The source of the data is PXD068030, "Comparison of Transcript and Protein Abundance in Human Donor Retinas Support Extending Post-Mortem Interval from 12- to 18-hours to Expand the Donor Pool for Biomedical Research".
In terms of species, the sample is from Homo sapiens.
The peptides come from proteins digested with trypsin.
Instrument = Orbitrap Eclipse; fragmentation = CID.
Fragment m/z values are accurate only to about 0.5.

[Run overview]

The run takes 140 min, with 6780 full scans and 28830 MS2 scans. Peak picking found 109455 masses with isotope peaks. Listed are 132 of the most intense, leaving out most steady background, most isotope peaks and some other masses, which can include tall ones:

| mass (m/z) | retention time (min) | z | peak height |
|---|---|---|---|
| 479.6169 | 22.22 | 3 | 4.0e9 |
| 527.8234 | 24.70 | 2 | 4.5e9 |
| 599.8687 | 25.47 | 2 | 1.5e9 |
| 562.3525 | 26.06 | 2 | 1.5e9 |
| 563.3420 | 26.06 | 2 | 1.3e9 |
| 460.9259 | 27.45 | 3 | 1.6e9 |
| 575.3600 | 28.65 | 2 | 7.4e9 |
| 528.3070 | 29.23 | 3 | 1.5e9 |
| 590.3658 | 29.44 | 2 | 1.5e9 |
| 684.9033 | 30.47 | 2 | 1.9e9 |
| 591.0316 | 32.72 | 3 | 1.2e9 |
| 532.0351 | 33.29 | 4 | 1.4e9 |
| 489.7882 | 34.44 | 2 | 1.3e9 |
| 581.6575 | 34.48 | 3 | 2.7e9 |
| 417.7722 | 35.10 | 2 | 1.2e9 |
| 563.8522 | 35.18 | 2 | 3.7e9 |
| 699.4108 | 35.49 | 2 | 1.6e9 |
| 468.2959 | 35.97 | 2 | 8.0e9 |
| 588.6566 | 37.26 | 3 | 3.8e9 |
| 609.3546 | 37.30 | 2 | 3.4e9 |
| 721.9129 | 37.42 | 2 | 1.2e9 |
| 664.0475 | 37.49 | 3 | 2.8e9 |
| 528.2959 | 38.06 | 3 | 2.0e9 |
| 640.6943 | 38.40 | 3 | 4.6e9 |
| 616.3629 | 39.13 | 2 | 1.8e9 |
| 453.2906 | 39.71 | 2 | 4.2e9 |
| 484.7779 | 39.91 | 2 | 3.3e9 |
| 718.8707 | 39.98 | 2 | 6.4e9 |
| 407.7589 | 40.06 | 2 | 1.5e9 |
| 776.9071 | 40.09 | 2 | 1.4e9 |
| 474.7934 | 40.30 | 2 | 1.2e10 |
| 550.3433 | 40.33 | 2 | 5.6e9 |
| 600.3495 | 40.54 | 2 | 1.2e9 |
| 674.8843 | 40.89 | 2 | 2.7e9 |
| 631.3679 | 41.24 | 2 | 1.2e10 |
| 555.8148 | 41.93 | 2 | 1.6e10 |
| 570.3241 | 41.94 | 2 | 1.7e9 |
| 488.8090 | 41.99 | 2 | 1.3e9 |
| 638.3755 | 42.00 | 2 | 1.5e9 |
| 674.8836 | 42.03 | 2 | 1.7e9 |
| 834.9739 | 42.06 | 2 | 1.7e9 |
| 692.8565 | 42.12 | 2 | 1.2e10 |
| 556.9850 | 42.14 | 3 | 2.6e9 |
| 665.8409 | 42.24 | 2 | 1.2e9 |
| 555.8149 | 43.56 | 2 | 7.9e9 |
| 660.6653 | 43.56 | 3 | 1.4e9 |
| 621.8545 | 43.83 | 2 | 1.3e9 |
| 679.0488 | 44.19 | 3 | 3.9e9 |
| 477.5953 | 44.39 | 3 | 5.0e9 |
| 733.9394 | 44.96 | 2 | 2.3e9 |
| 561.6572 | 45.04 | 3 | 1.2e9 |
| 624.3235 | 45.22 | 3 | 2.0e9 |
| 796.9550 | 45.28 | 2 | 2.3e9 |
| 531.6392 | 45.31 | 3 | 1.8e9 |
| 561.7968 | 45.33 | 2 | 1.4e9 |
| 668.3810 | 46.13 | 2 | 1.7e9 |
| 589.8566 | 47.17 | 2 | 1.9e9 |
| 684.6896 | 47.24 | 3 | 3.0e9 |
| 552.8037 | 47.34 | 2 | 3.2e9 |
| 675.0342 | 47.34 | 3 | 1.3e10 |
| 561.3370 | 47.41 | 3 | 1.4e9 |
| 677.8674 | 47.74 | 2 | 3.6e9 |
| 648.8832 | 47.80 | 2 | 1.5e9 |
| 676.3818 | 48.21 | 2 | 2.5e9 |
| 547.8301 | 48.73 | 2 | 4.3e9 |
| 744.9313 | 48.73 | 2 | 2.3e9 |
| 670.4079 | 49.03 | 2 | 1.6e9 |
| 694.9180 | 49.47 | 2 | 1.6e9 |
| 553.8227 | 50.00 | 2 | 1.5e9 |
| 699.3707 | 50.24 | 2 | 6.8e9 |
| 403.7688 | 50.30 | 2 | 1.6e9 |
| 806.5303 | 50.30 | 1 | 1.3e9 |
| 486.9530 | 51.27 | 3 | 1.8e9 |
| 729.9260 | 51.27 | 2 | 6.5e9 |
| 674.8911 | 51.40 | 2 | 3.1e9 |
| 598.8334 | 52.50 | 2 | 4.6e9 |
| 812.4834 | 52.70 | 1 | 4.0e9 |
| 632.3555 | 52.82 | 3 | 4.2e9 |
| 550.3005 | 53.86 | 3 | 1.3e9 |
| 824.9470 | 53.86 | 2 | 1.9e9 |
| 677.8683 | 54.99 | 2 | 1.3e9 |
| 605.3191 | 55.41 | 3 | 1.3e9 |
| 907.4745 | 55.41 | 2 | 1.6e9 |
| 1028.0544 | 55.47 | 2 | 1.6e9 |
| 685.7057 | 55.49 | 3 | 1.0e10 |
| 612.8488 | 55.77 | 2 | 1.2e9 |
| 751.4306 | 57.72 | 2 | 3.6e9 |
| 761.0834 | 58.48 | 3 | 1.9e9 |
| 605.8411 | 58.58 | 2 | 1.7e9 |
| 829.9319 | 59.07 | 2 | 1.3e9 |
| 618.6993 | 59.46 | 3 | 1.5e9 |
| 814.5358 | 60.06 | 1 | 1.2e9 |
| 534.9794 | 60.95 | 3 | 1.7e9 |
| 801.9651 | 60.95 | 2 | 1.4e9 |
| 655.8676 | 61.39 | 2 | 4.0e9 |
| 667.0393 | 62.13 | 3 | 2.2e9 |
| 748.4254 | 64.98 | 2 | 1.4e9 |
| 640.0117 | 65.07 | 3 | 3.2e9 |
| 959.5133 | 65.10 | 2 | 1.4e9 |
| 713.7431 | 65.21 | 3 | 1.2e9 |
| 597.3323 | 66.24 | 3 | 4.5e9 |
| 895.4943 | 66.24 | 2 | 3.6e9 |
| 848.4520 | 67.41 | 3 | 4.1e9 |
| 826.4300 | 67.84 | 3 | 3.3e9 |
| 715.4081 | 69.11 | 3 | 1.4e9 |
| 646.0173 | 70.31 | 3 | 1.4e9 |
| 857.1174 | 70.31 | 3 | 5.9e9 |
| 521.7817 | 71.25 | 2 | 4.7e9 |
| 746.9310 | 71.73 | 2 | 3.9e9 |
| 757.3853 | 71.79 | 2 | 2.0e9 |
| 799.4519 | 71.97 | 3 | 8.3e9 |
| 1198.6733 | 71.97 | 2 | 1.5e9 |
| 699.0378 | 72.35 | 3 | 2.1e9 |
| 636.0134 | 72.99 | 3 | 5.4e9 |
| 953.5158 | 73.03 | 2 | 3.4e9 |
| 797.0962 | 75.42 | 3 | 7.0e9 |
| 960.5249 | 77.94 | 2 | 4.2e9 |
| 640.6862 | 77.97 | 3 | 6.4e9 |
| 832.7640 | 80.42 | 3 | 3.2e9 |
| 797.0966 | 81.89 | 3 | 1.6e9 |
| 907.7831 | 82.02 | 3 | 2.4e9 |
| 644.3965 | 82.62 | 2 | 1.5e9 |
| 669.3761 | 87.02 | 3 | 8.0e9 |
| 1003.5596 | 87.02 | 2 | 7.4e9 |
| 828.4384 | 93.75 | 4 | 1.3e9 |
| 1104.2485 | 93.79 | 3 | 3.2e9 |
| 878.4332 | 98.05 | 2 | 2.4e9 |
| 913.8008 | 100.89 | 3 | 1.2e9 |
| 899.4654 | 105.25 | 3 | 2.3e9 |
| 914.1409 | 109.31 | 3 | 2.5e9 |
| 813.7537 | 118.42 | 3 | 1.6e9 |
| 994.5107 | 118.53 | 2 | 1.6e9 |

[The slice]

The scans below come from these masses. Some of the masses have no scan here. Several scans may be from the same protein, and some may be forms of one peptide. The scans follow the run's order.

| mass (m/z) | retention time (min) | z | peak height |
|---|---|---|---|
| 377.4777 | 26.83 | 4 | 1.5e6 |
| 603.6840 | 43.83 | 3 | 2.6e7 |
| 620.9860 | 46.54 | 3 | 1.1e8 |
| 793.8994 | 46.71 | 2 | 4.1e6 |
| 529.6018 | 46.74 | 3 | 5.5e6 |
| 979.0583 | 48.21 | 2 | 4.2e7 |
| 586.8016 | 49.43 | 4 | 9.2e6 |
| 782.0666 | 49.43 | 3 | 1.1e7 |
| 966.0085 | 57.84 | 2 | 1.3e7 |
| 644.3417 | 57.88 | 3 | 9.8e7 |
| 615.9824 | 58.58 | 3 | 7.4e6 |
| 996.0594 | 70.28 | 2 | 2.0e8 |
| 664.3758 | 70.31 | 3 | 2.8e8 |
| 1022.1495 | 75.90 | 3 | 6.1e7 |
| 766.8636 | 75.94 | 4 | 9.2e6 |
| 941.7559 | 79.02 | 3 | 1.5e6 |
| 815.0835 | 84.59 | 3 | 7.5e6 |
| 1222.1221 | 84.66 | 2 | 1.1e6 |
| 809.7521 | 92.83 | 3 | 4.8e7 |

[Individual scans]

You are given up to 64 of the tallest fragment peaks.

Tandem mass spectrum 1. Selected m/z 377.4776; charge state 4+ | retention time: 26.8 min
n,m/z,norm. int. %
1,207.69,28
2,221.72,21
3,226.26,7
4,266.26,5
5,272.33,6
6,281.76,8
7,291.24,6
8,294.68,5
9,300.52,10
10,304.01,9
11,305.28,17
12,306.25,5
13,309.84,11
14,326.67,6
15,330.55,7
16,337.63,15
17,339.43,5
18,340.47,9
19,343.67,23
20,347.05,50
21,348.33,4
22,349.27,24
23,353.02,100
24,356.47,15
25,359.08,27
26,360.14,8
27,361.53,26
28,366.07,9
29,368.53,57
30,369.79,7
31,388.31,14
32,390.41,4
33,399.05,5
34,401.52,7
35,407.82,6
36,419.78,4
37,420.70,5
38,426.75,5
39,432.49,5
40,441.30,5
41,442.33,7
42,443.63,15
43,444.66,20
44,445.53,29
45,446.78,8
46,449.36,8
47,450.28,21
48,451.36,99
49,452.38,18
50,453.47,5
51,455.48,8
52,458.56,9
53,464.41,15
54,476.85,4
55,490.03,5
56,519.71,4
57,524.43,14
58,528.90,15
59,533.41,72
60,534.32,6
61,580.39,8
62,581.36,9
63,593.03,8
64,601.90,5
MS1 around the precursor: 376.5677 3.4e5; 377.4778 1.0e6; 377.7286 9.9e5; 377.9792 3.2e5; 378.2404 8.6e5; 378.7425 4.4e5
Interpretation: [TMTpro]-HSRELEK[TMTpro]
Certainty: 80%
Runners-up: other (20%)
Protein: Guanine nucleotide-binding protein G(t) subunit alpha-1 (GNAT1, P11488), if the peptide is right
Fragment assignments:
  221.72 b1^2
  353.02 b6^3
  442.33 b1
  451.36 y1
  452.38 y1 iso1
  464.41 b5^2
  528.90 b6^2
  533.41 y6^2
  580.39 y2

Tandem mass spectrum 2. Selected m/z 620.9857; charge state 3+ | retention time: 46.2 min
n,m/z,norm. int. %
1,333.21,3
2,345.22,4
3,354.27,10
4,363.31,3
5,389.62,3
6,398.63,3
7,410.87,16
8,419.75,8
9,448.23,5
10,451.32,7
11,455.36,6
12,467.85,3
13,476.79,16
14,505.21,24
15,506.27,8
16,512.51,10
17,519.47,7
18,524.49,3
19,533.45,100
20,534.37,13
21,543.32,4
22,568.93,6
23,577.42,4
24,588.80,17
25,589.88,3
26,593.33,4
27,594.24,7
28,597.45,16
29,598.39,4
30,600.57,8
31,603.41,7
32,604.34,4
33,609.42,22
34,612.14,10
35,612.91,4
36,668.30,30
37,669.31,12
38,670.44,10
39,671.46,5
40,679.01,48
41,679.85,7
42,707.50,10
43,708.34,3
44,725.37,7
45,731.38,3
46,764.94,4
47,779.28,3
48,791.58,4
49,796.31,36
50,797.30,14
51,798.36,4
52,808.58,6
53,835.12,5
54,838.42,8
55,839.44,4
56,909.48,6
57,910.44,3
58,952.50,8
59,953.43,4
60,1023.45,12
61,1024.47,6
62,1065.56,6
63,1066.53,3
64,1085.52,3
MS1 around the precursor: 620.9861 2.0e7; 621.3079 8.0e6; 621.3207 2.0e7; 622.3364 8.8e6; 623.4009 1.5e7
Interpretation: [TMTpro]-AM[Oxidation]TTLNIQYGDSAR
Certainty: 99%
Runners-up: n/a
Protein: Guanine nucleotide-binding protein G(t) subunit alpha-1 (GNAT1, P11488)
Fragment assignments:
  333.21 y3
  398.63 y7^2
  448.23 y4
  455.36 y8^2
  476.79 b6^2
  505.21 y5
  506.27 y5 iso1
  512.51 y9^2
  533.45 b7^2
  568.93 y10^2
  588.80 b8-H2O^2 or b8-NH3^2
  597.45 b8^2
  668.30 y6
  669.31 y6 iso1
  679.01 b9^2
  707.50 b10^2
  725.37 b4
  764.94 b11^2
  796.31 y7
  797.30 y7 iso1
  838.42 b5
  839.44 b5 iso1
  909.48 y8
  910.44 y8 iso1
  952.50 b6
  953.43 b6 iso1
  1023.45 y9
  1024.47 y9 iso1
  1065.56 b7
  1066.53 b7 iso1

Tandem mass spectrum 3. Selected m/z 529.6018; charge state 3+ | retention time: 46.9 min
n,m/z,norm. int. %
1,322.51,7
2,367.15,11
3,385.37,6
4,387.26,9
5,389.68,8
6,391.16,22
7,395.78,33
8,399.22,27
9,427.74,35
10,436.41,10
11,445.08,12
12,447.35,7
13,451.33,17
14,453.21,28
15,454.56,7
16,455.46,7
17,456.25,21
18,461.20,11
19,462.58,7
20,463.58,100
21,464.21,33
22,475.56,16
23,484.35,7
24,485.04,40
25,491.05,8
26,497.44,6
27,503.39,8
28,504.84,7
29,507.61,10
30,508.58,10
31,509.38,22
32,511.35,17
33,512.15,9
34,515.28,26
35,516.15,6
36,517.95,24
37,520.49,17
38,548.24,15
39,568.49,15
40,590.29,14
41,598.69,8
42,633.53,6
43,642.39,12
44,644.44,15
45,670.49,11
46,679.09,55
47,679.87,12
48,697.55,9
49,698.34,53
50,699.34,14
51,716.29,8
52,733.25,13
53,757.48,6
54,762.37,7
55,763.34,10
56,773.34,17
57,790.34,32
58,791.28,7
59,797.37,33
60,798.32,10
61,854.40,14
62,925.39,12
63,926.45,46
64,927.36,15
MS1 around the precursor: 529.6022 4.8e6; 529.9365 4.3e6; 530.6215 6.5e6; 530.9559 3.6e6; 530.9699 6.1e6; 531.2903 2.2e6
Interpretation: [TMTpro]-MFDVGGQR[Deamidated]SER
Certainty: 90%
Runners-up: n/a
Protein: Guanine nucleotide-binding protein G(t) subunit alpha-1 (GNAT1, P11488) (or a close relative)
Fragment assignments:
  367.15 y6^2
  391.16 y3
  395.78 y7^2
  427.74 b5^2
  447.35 b6-H2O^2
  456.25 b6^2
  511.35 b7-H2O^2
  520.49 b7^2
  548.24 y4
  598.69 b8^2
  642.39 b9^2
  698.34 b3
  699.34 b3 iso1
  716.29 y6-NH3
  733.25 y6
  773.34 y7-NH3
  790.34 y7
  791.28 y7 iso1
  797.37 b4
  798.32 b4 iso1
  854.40 b5

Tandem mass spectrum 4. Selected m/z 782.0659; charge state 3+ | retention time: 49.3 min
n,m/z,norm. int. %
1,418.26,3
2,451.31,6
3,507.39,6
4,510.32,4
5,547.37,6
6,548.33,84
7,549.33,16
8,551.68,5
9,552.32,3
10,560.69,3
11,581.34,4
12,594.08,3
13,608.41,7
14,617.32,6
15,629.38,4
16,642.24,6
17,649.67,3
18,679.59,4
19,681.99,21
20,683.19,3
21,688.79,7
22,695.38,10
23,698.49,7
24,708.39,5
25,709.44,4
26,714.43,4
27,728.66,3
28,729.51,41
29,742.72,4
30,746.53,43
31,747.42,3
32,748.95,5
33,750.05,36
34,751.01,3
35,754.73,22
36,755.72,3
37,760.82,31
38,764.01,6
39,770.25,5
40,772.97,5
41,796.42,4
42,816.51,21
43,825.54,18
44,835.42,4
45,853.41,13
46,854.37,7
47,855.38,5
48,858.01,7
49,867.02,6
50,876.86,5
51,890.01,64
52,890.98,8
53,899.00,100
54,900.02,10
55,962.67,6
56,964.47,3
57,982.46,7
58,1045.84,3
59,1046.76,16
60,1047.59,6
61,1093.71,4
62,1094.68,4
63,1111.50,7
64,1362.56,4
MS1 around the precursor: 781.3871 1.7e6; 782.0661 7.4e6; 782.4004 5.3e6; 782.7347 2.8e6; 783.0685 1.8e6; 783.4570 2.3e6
Interpretation: [TMTpro]-LMHM[Oxidation]ADTIEEGTM[Oxidation]PK[TMTpro]
Certainty: 85%
Runners-up: [TMTpro]-LM[Oxidation]HMADTIEEGTM[Oxidation]PK[TMTpro] (10%)
Same sequence; the site is what is uncertain.
Protein: Guanine nucleotide-binding protein G(t) subunit alpha-1 (GNAT1, P11488)
Fragment assignments (first sequence):
  418.26 b1
  451.31 y1
  548.33 y2
  560.69 b7^2
  617.32 b8^2
  681.99 b9^2
  695.38 y3
  746.53 b10^2
  796.42 y4
  816.51 b12-H2O^2
  825.54 b12^2
  835.42 y5-H2O
  853.41 y5
  854.37 y5 iso1
  899.00 b13^2
  982.46 y6
  1111.50 y7
  1362.56 b9

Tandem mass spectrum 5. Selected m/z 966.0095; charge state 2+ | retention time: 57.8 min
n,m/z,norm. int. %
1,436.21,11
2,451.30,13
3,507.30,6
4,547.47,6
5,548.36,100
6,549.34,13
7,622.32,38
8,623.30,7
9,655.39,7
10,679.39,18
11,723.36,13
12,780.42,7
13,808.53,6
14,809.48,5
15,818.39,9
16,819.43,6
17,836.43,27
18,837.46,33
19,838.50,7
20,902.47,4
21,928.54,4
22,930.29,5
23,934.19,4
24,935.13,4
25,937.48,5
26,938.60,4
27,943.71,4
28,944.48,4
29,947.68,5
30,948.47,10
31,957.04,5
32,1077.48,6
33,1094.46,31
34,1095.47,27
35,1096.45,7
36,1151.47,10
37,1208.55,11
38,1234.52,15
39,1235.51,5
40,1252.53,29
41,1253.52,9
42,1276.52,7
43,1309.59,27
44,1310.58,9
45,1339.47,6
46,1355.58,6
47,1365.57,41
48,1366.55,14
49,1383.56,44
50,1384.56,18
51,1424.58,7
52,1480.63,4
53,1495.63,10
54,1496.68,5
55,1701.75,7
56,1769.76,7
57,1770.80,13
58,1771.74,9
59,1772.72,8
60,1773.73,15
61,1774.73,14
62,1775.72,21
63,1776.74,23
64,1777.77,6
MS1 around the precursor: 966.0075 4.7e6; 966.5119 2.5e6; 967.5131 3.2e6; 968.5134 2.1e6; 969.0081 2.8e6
Interpretation: [TMTpro]-MADTIEEGTMPK[TMTpro]
Certainty: 99%
Runners-up: n/a
Protein: Guanine nucleotide-binding protein G(t) subunit alpha-1 (GNAT1, P11488)
Fragment assignments:
  436.21 b1
  451.30 y1
  507.30 b2
  548.36 y2
  549.34 y2 iso1
  622.32 b3
  623.30 b3 iso1
  655.39 y9^2
  679.39 y3
  723.36 b4
  780.42 y4
  808.53 a5
  818.39 b5-H2O
  836.43 b5
  837.46 y5
  838.50 y5 iso1
  937.48 a6
  948.47 y6-H2O
  957.04 precursor-H2O^2
  1094.46 b7
  1151.47 b8
  1208.55 y8
  1234.52 b9-H2O
  1235.51 b9-H2O iso1
  1252.53 b9
  1253.52 b9 iso1
  1309.59 y9
  1310.58 y9 iso1
  1355.58 a10
  1365.57 b10-H2O
  1366.55 b10-H2O iso1
  1383.56 b10
  1384.56 b10 iso1
  1424.58 y10
  1480.63 b11
  1495.63 y11
  1496.68 y11 iso1

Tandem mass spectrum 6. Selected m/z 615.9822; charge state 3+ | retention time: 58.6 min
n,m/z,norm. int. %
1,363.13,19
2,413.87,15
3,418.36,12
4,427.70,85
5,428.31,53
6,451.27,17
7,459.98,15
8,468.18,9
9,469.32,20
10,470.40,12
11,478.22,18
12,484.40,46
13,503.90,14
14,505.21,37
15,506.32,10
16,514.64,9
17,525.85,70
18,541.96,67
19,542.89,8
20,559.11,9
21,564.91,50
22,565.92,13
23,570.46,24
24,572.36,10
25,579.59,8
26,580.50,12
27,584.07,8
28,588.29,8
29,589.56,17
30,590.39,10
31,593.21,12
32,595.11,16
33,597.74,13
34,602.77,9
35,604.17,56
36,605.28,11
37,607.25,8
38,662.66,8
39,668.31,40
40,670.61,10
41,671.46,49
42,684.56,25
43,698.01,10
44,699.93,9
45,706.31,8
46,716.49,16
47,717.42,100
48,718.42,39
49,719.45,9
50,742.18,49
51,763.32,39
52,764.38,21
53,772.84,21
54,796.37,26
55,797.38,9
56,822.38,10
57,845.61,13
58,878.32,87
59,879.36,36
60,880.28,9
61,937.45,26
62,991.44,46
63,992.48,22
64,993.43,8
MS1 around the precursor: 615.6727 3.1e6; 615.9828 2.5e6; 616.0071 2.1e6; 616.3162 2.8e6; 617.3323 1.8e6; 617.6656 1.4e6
Compared with scan 2, the neutral mass is about 15.01 Da lighter. Shared peaks include scan 2's y5, y6 and y7. Shifted by that mass, divided by the ion's charge: that scan's b6 to 937.45, b7^2 to 525.85, b9^2 to 671.46, b10^2 to 699.93.
Interpretation: [TMTpro]-AMTTLN[Deamidated]IQYGDSAR
Certainty: 80%
Runners-up: other (20%)
Protein: Guanine nucleotide-binding protein G(t) subunit alpha-1 (GNAT1, P11488), if the peptide is right
Fragment assignments:
  505.21 y5
  506.32 y5 iso1
  525.85 b7^2
  662.66 b9-H2O^2
  668.31 y6
  670.61 y12^2
  671.46 b9^2
  699.93 b10^2
  796.37 y7
  797.38 y7 iso1
  822.38 b5
  937.45 b6

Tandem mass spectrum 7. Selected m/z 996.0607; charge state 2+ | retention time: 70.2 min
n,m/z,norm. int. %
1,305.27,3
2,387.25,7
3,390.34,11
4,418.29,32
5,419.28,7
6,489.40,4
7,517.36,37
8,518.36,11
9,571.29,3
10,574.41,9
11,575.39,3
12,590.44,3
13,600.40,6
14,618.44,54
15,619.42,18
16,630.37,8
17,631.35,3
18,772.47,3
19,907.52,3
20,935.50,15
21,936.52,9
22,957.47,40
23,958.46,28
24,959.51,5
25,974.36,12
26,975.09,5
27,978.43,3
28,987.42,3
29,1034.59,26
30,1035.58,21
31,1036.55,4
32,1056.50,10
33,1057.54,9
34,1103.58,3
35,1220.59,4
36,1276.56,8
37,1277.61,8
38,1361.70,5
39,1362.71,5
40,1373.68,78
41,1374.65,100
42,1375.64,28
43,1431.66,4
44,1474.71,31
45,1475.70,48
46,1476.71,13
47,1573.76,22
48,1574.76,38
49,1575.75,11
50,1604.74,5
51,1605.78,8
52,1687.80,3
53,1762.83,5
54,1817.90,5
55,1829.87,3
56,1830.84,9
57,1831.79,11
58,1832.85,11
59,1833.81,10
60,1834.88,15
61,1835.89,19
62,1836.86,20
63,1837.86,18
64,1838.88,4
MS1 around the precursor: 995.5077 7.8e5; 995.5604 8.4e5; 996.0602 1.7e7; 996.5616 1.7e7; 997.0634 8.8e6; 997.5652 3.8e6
Interpretation: [TMTpro]-LVTPGYVPTEQDVLR
Certainty: 99%
Runners-up: n/a
Protein: Guanine nucleotide-binding protein G(t) subunit alpha-1 (GNAT1, P11488)
Fragment assignments:
  387.25 y3
  390.34 a1
  418.29 b1
  419.28 b1 iso1
  489.40 a2
  517.36 b2
  518.36 b2 iso1
  590.44 a3
  600.40 b3-H2O
  618.44 b3
  619.42 b3 iso1
  630.37 y5
  631.35 y5 iso1
  772.47 b5
  907.52 a6
  935.50 b6
  936.52 b6 iso1
  957.47 y8
  958.46 y8 iso1
  1034.59 b7
  1035.58 b7 iso1
  1056.50 y9
  1103.58 a8
  1276.56 y11
  1361.70 b10
  1362.71 b10 iso1
  1373.68 y12
  1474.71 y13
  1573.76 y14
  1604.74 b12

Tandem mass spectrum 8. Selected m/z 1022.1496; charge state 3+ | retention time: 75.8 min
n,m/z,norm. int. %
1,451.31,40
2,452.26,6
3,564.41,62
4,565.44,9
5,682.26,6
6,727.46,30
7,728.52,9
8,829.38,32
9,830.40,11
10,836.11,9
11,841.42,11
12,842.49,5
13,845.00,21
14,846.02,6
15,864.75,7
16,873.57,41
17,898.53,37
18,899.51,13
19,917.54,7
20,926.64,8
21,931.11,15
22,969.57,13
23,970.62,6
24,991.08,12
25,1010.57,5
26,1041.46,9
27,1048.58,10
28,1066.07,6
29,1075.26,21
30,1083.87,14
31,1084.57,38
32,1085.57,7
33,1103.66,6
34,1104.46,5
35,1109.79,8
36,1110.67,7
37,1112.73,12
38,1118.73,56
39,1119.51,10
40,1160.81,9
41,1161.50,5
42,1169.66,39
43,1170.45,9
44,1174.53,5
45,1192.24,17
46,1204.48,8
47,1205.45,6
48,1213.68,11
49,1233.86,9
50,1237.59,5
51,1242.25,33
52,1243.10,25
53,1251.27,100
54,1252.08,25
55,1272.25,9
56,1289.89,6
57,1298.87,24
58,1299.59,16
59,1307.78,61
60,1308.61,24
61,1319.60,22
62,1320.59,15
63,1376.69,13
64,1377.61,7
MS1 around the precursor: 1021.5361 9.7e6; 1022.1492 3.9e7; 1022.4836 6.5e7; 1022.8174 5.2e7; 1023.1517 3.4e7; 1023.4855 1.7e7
Interpretation: AHLSIC[Carbamidomethyl]FPDYDGPNTYEDAGNYIK[TMTpro]
Certainty: 99%
Runners-up: n/a
Protein: Guanine nucleotide-binding protein G(t) subunit alpha-1 (GNAT1, P11488)
Fragment assignments:
  451.31 y1
  452.26 y1 iso1
  564.41 y2
  565.44 y2 iso1
  682.26 b6
  727.46 y3
  728.52 y3 iso1
  829.38 b7
  830.40 b7 iso1
  836.11 y12-H2O^2 or b15-H2O^2
  841.42 y4
  842.49 y4 iso1
  845.00 b15^2 or y12^2
  873.57 y13^2
  898.53 y5
  899.51 y5 iso1
  917.54 b16-H2O^2
  926.64 b16^2
  931.11 y14^2
  969.57 y6
  970.62 y6 iso1
  991.08 b17^2
  1041.46 b9
  1048.58 b18^2
  1083.87 b19^2
  1084.57 y7
  1085.57 y7 iso1
  1103.66 b20-H2O^2
  1112.73 b20^2
  1118.73 y17^2
  1169.66 b21^2
  1192.24 y18^2
  1204.48 b10
  1205.45 b10 iso1
  1213.68 y8
  1242.25 b22-H2O^2
  1251.27 b22^2
  1272.25 y19^2
  1307.78 b23^2
  1319.60 b11
  1320.59 b11 iso1
  1376.69 y9
  1377.61 y9 iso1

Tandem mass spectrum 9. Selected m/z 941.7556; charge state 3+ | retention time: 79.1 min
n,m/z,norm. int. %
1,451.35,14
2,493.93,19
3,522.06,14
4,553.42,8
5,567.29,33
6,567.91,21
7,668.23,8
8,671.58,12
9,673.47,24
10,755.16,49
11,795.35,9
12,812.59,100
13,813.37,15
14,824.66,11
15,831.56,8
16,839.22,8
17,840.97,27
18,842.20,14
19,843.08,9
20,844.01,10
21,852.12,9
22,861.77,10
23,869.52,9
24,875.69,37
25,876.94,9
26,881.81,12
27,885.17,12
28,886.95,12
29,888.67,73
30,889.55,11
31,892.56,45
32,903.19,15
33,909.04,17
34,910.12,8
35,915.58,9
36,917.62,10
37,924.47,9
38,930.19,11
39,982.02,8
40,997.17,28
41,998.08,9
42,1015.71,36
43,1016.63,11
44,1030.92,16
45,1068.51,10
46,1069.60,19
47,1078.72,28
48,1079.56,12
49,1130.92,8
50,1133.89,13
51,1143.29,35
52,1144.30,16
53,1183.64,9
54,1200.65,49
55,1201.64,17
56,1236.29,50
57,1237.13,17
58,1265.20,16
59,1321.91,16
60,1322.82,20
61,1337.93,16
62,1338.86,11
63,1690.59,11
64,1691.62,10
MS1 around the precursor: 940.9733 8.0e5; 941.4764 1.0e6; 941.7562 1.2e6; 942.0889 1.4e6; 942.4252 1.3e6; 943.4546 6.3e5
Interpretation: [TMTpro]-AHLSIC[Carbamidomethyl]FPDYDGPNTYEDAGNY
Certainty: 99%
Runners-up: n/a
Protein: Guanine nucleotide-binding protein G(t) subunit alpha-1 (GNAT1, P11488)
Fragment assignments:
  493.93 b6^2
  567.29 b7^2
  668.23 y6
  673.47 b9^2
  755.16 b10^2
  812.59 b11^2
  840.97 b12^2
  997.17 b15^2
  1069.60 b16-H2O^2
  1078.72 b16^2
  1143.29 b17^2 or y10
  1200.65 b18^2 or y11
  1236.29 b19^2
  1321.91 b21^2
  1690.59 y15
  1691.62 y15 iso1

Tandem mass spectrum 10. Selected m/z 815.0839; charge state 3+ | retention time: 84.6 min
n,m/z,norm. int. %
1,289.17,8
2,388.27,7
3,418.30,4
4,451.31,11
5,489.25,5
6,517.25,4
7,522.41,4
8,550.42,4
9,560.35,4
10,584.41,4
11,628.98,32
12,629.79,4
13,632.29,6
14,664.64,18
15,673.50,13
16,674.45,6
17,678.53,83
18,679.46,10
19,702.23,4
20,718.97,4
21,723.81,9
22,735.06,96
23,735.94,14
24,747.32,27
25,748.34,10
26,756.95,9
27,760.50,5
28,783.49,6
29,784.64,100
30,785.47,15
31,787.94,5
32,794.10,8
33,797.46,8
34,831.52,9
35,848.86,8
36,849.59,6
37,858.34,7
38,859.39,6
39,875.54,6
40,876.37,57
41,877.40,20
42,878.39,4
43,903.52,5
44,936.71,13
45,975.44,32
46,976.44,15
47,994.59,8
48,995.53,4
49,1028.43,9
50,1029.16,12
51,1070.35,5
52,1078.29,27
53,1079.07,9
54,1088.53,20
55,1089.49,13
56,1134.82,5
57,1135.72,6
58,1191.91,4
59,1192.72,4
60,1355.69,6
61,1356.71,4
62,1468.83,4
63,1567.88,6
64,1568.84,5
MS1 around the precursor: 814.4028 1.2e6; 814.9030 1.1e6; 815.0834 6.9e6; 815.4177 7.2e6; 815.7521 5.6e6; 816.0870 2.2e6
Interpretation: [TMTpro]-IAALSAYDM[Oxidation]VLVEDDEVNR
Certainty: 99%
Runners-up: n/a
Protein: Guanine nucleotide-binding protein G(t) subunit alpha-1 (GNAT1, P11488)
Fragment assignments:
  289.17 y2
  388.27 y3
  418.30 b1
  489.25 b2
  517.25 y4
  560.35 b3
  628.98 b9^2
  632.29 y5
  673.50 b4
  674.45 b4 iso1
  678.53 b10^2
  735.06 b11^2
  747.32 y6
  748.34 y6 iso1
  760.50 b5
  784.64 b12^2
  831.52 b6
  858.34 y7-H2O
  876.37 y7
  877.40 y7 iso1
  975.44 y8
  976.44 y8 iso1
  994.59 b7
  995.53 b7 iso1
  1028.43 b16^2
  1078.29 b17^2
  1088.53 y9
  1089.49 y9 iso1
  1355.69 b10
  1356.71 b10 iso1
  1468.83 b11
  1567.88 b12
  1568.84 b12 iso1

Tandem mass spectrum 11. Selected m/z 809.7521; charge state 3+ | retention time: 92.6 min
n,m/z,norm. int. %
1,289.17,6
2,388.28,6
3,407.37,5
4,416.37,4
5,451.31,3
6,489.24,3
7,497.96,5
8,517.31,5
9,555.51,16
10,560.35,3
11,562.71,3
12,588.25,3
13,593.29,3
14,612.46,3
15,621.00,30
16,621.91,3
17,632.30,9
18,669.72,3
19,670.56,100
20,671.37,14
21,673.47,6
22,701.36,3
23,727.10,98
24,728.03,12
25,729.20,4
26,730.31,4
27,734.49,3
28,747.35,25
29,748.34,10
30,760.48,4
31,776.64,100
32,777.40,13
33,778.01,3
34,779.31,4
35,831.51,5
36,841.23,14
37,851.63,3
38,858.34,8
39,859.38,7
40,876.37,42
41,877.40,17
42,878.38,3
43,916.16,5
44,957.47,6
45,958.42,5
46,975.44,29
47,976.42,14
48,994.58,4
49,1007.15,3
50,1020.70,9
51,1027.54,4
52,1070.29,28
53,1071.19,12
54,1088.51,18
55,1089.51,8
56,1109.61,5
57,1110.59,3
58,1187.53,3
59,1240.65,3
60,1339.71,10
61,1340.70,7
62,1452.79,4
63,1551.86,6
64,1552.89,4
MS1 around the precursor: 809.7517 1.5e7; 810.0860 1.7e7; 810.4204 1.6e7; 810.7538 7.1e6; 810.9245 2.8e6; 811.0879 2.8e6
Relative to scan 10, this peptide measures about 16.00 Da lighter. Recurring here: scan 10's y2, y3, y4, y5, y6, y7, y8 and y9. Moved by the same mass, divided by the ion's charge: scan 10's b9^2 to 621.00, b10 to 1339.71, b10^2 to 670.56, b11 to 1452.79, b11^2 to 727.10.
Interpretation: [TMTpro]-IAALSAYDMVLVEDDEVNR
Certainty: 99%
Runners-up: n/a
Protein: Guanine nucleotide-binding protein G(t) subunit alpha-1 (GNAT1, P11488)
Fragment assignments:
  289.17 y2
  388.28 y3
  489.24 b2
  517.31 y4
  555.51 b8^2
  560.35 b3
  621.00 b9^2
  632.30 y5
  670.56 b10^2
  673.47 b4
  727.10 b11^2
  747.35 y6
  748.34 y6 iso1
  760.48 b5
  776.64 b12^2
  831.51 b6
  841.23 b13^2
  858.34 y7-H2O
  876.37 y7
  877.40 y7 iso1
  957.47 y8-H2O
  975.44 y8
  976.42 y8 iso1
  994.58 b7
  1020.70 b16^2
  1070.29 b17^2
  1088.51 y9
  1089.51 y9 iso1
  1109.61 b8
  1110.59 b8 iso1
  1187.53 y10
  1240.65 b9
  1339.71 b10
  1340.70 b10 iso1
  1452.79 b11
  1551.86 b12
  1552.89 b12 iso1

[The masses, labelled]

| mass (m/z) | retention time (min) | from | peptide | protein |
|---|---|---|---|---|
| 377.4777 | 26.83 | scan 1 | [TMTpro]-HSRELEK[TMTpro] (uncertain) | GNAT1, if the peptide is right |
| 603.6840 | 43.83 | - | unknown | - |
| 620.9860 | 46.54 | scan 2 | [TMTpro]-AM[Oxidation]TTLNIQYGDSAR | GNAT1 |
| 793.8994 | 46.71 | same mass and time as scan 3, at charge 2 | [TMTpro]-MFDVGGQR[Deamidated]SER | GNAT1 (or a close relative) |
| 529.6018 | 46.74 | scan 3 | [TMTpro]-MFDVGGQR[Deamidated]SER | GNAT1 (or a close relative) |
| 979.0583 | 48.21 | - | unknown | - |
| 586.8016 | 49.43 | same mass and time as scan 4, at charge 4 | [TMTpro]-LMHM[Oxidation]ADTIEEGTM[Oxidation]PK[TMTpro] (site uncertain) | GNAT1 |
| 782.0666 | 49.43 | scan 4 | [TMTpro]-LMHM[Oxidation]ADTIEEGTM[Oxidation]PK[TMTpro] (site uncertain) | GNAT1 |
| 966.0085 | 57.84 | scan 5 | [TMTpro]-MADTIEEGTMPK[TMTpro] | GNAT1 |
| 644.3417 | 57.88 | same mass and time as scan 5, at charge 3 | [TMTpro]-MADTIEEGTMPK[TMTpro] | GNAT1 |
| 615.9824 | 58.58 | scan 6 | [TMTpro]-AMTTLN[Deamidated]IQYGDSAR (uncertain) | GNAT1, if the peptide is right |
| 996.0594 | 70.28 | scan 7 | [TMTpro]-LVTPGYVPTEQDVLR | GNAT1 |
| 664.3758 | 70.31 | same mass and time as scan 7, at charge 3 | [TMTpro]-LVTPGYVPTEQDVLR | GNAT1 |
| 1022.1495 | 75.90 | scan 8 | AHLSIC[Carbamidomethyl]FPDYDGPNTYEDAGNYIK[TMTpro] | GNAT1 |
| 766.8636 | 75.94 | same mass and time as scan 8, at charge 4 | AHLSIC[Carbamidomethyl]FPDYDGPNTYEDAGNYIK[TMTpro] | GNAT1 |
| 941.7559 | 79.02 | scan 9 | [TMTpro]-AHLSIC[Carbamidomethyl]FPDYDGPNTYEDAGNY | GNAT1 |
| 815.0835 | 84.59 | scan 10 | [TMTpro]-IAALSAYDM[Oxidation]VLVEDDEVNR | GNAT1 |
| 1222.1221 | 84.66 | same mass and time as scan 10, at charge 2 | [TMTpro]-IAALSAYDM[Oxidation]VLVEDDEVNR | GNAT1 |
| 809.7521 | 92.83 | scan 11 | [TMTpro]-IAALSAYDMVLVEDDEVNR | GNAT1 |

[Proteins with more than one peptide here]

- Scans 2, 3, 4, 5, 7, 8, 9, 10 and 11: 8 peptides of Guanine nucleotide-binding protein G(t) subunit alpha-1 (GNAT1, P11488). These scans cover residues 83-96, 103-117, 158-172, 194-204, 220-238 and 277-300 of its 350 residues. 1 of the peptides could also come from a close relative. Scans 1 and 6 may belong here too.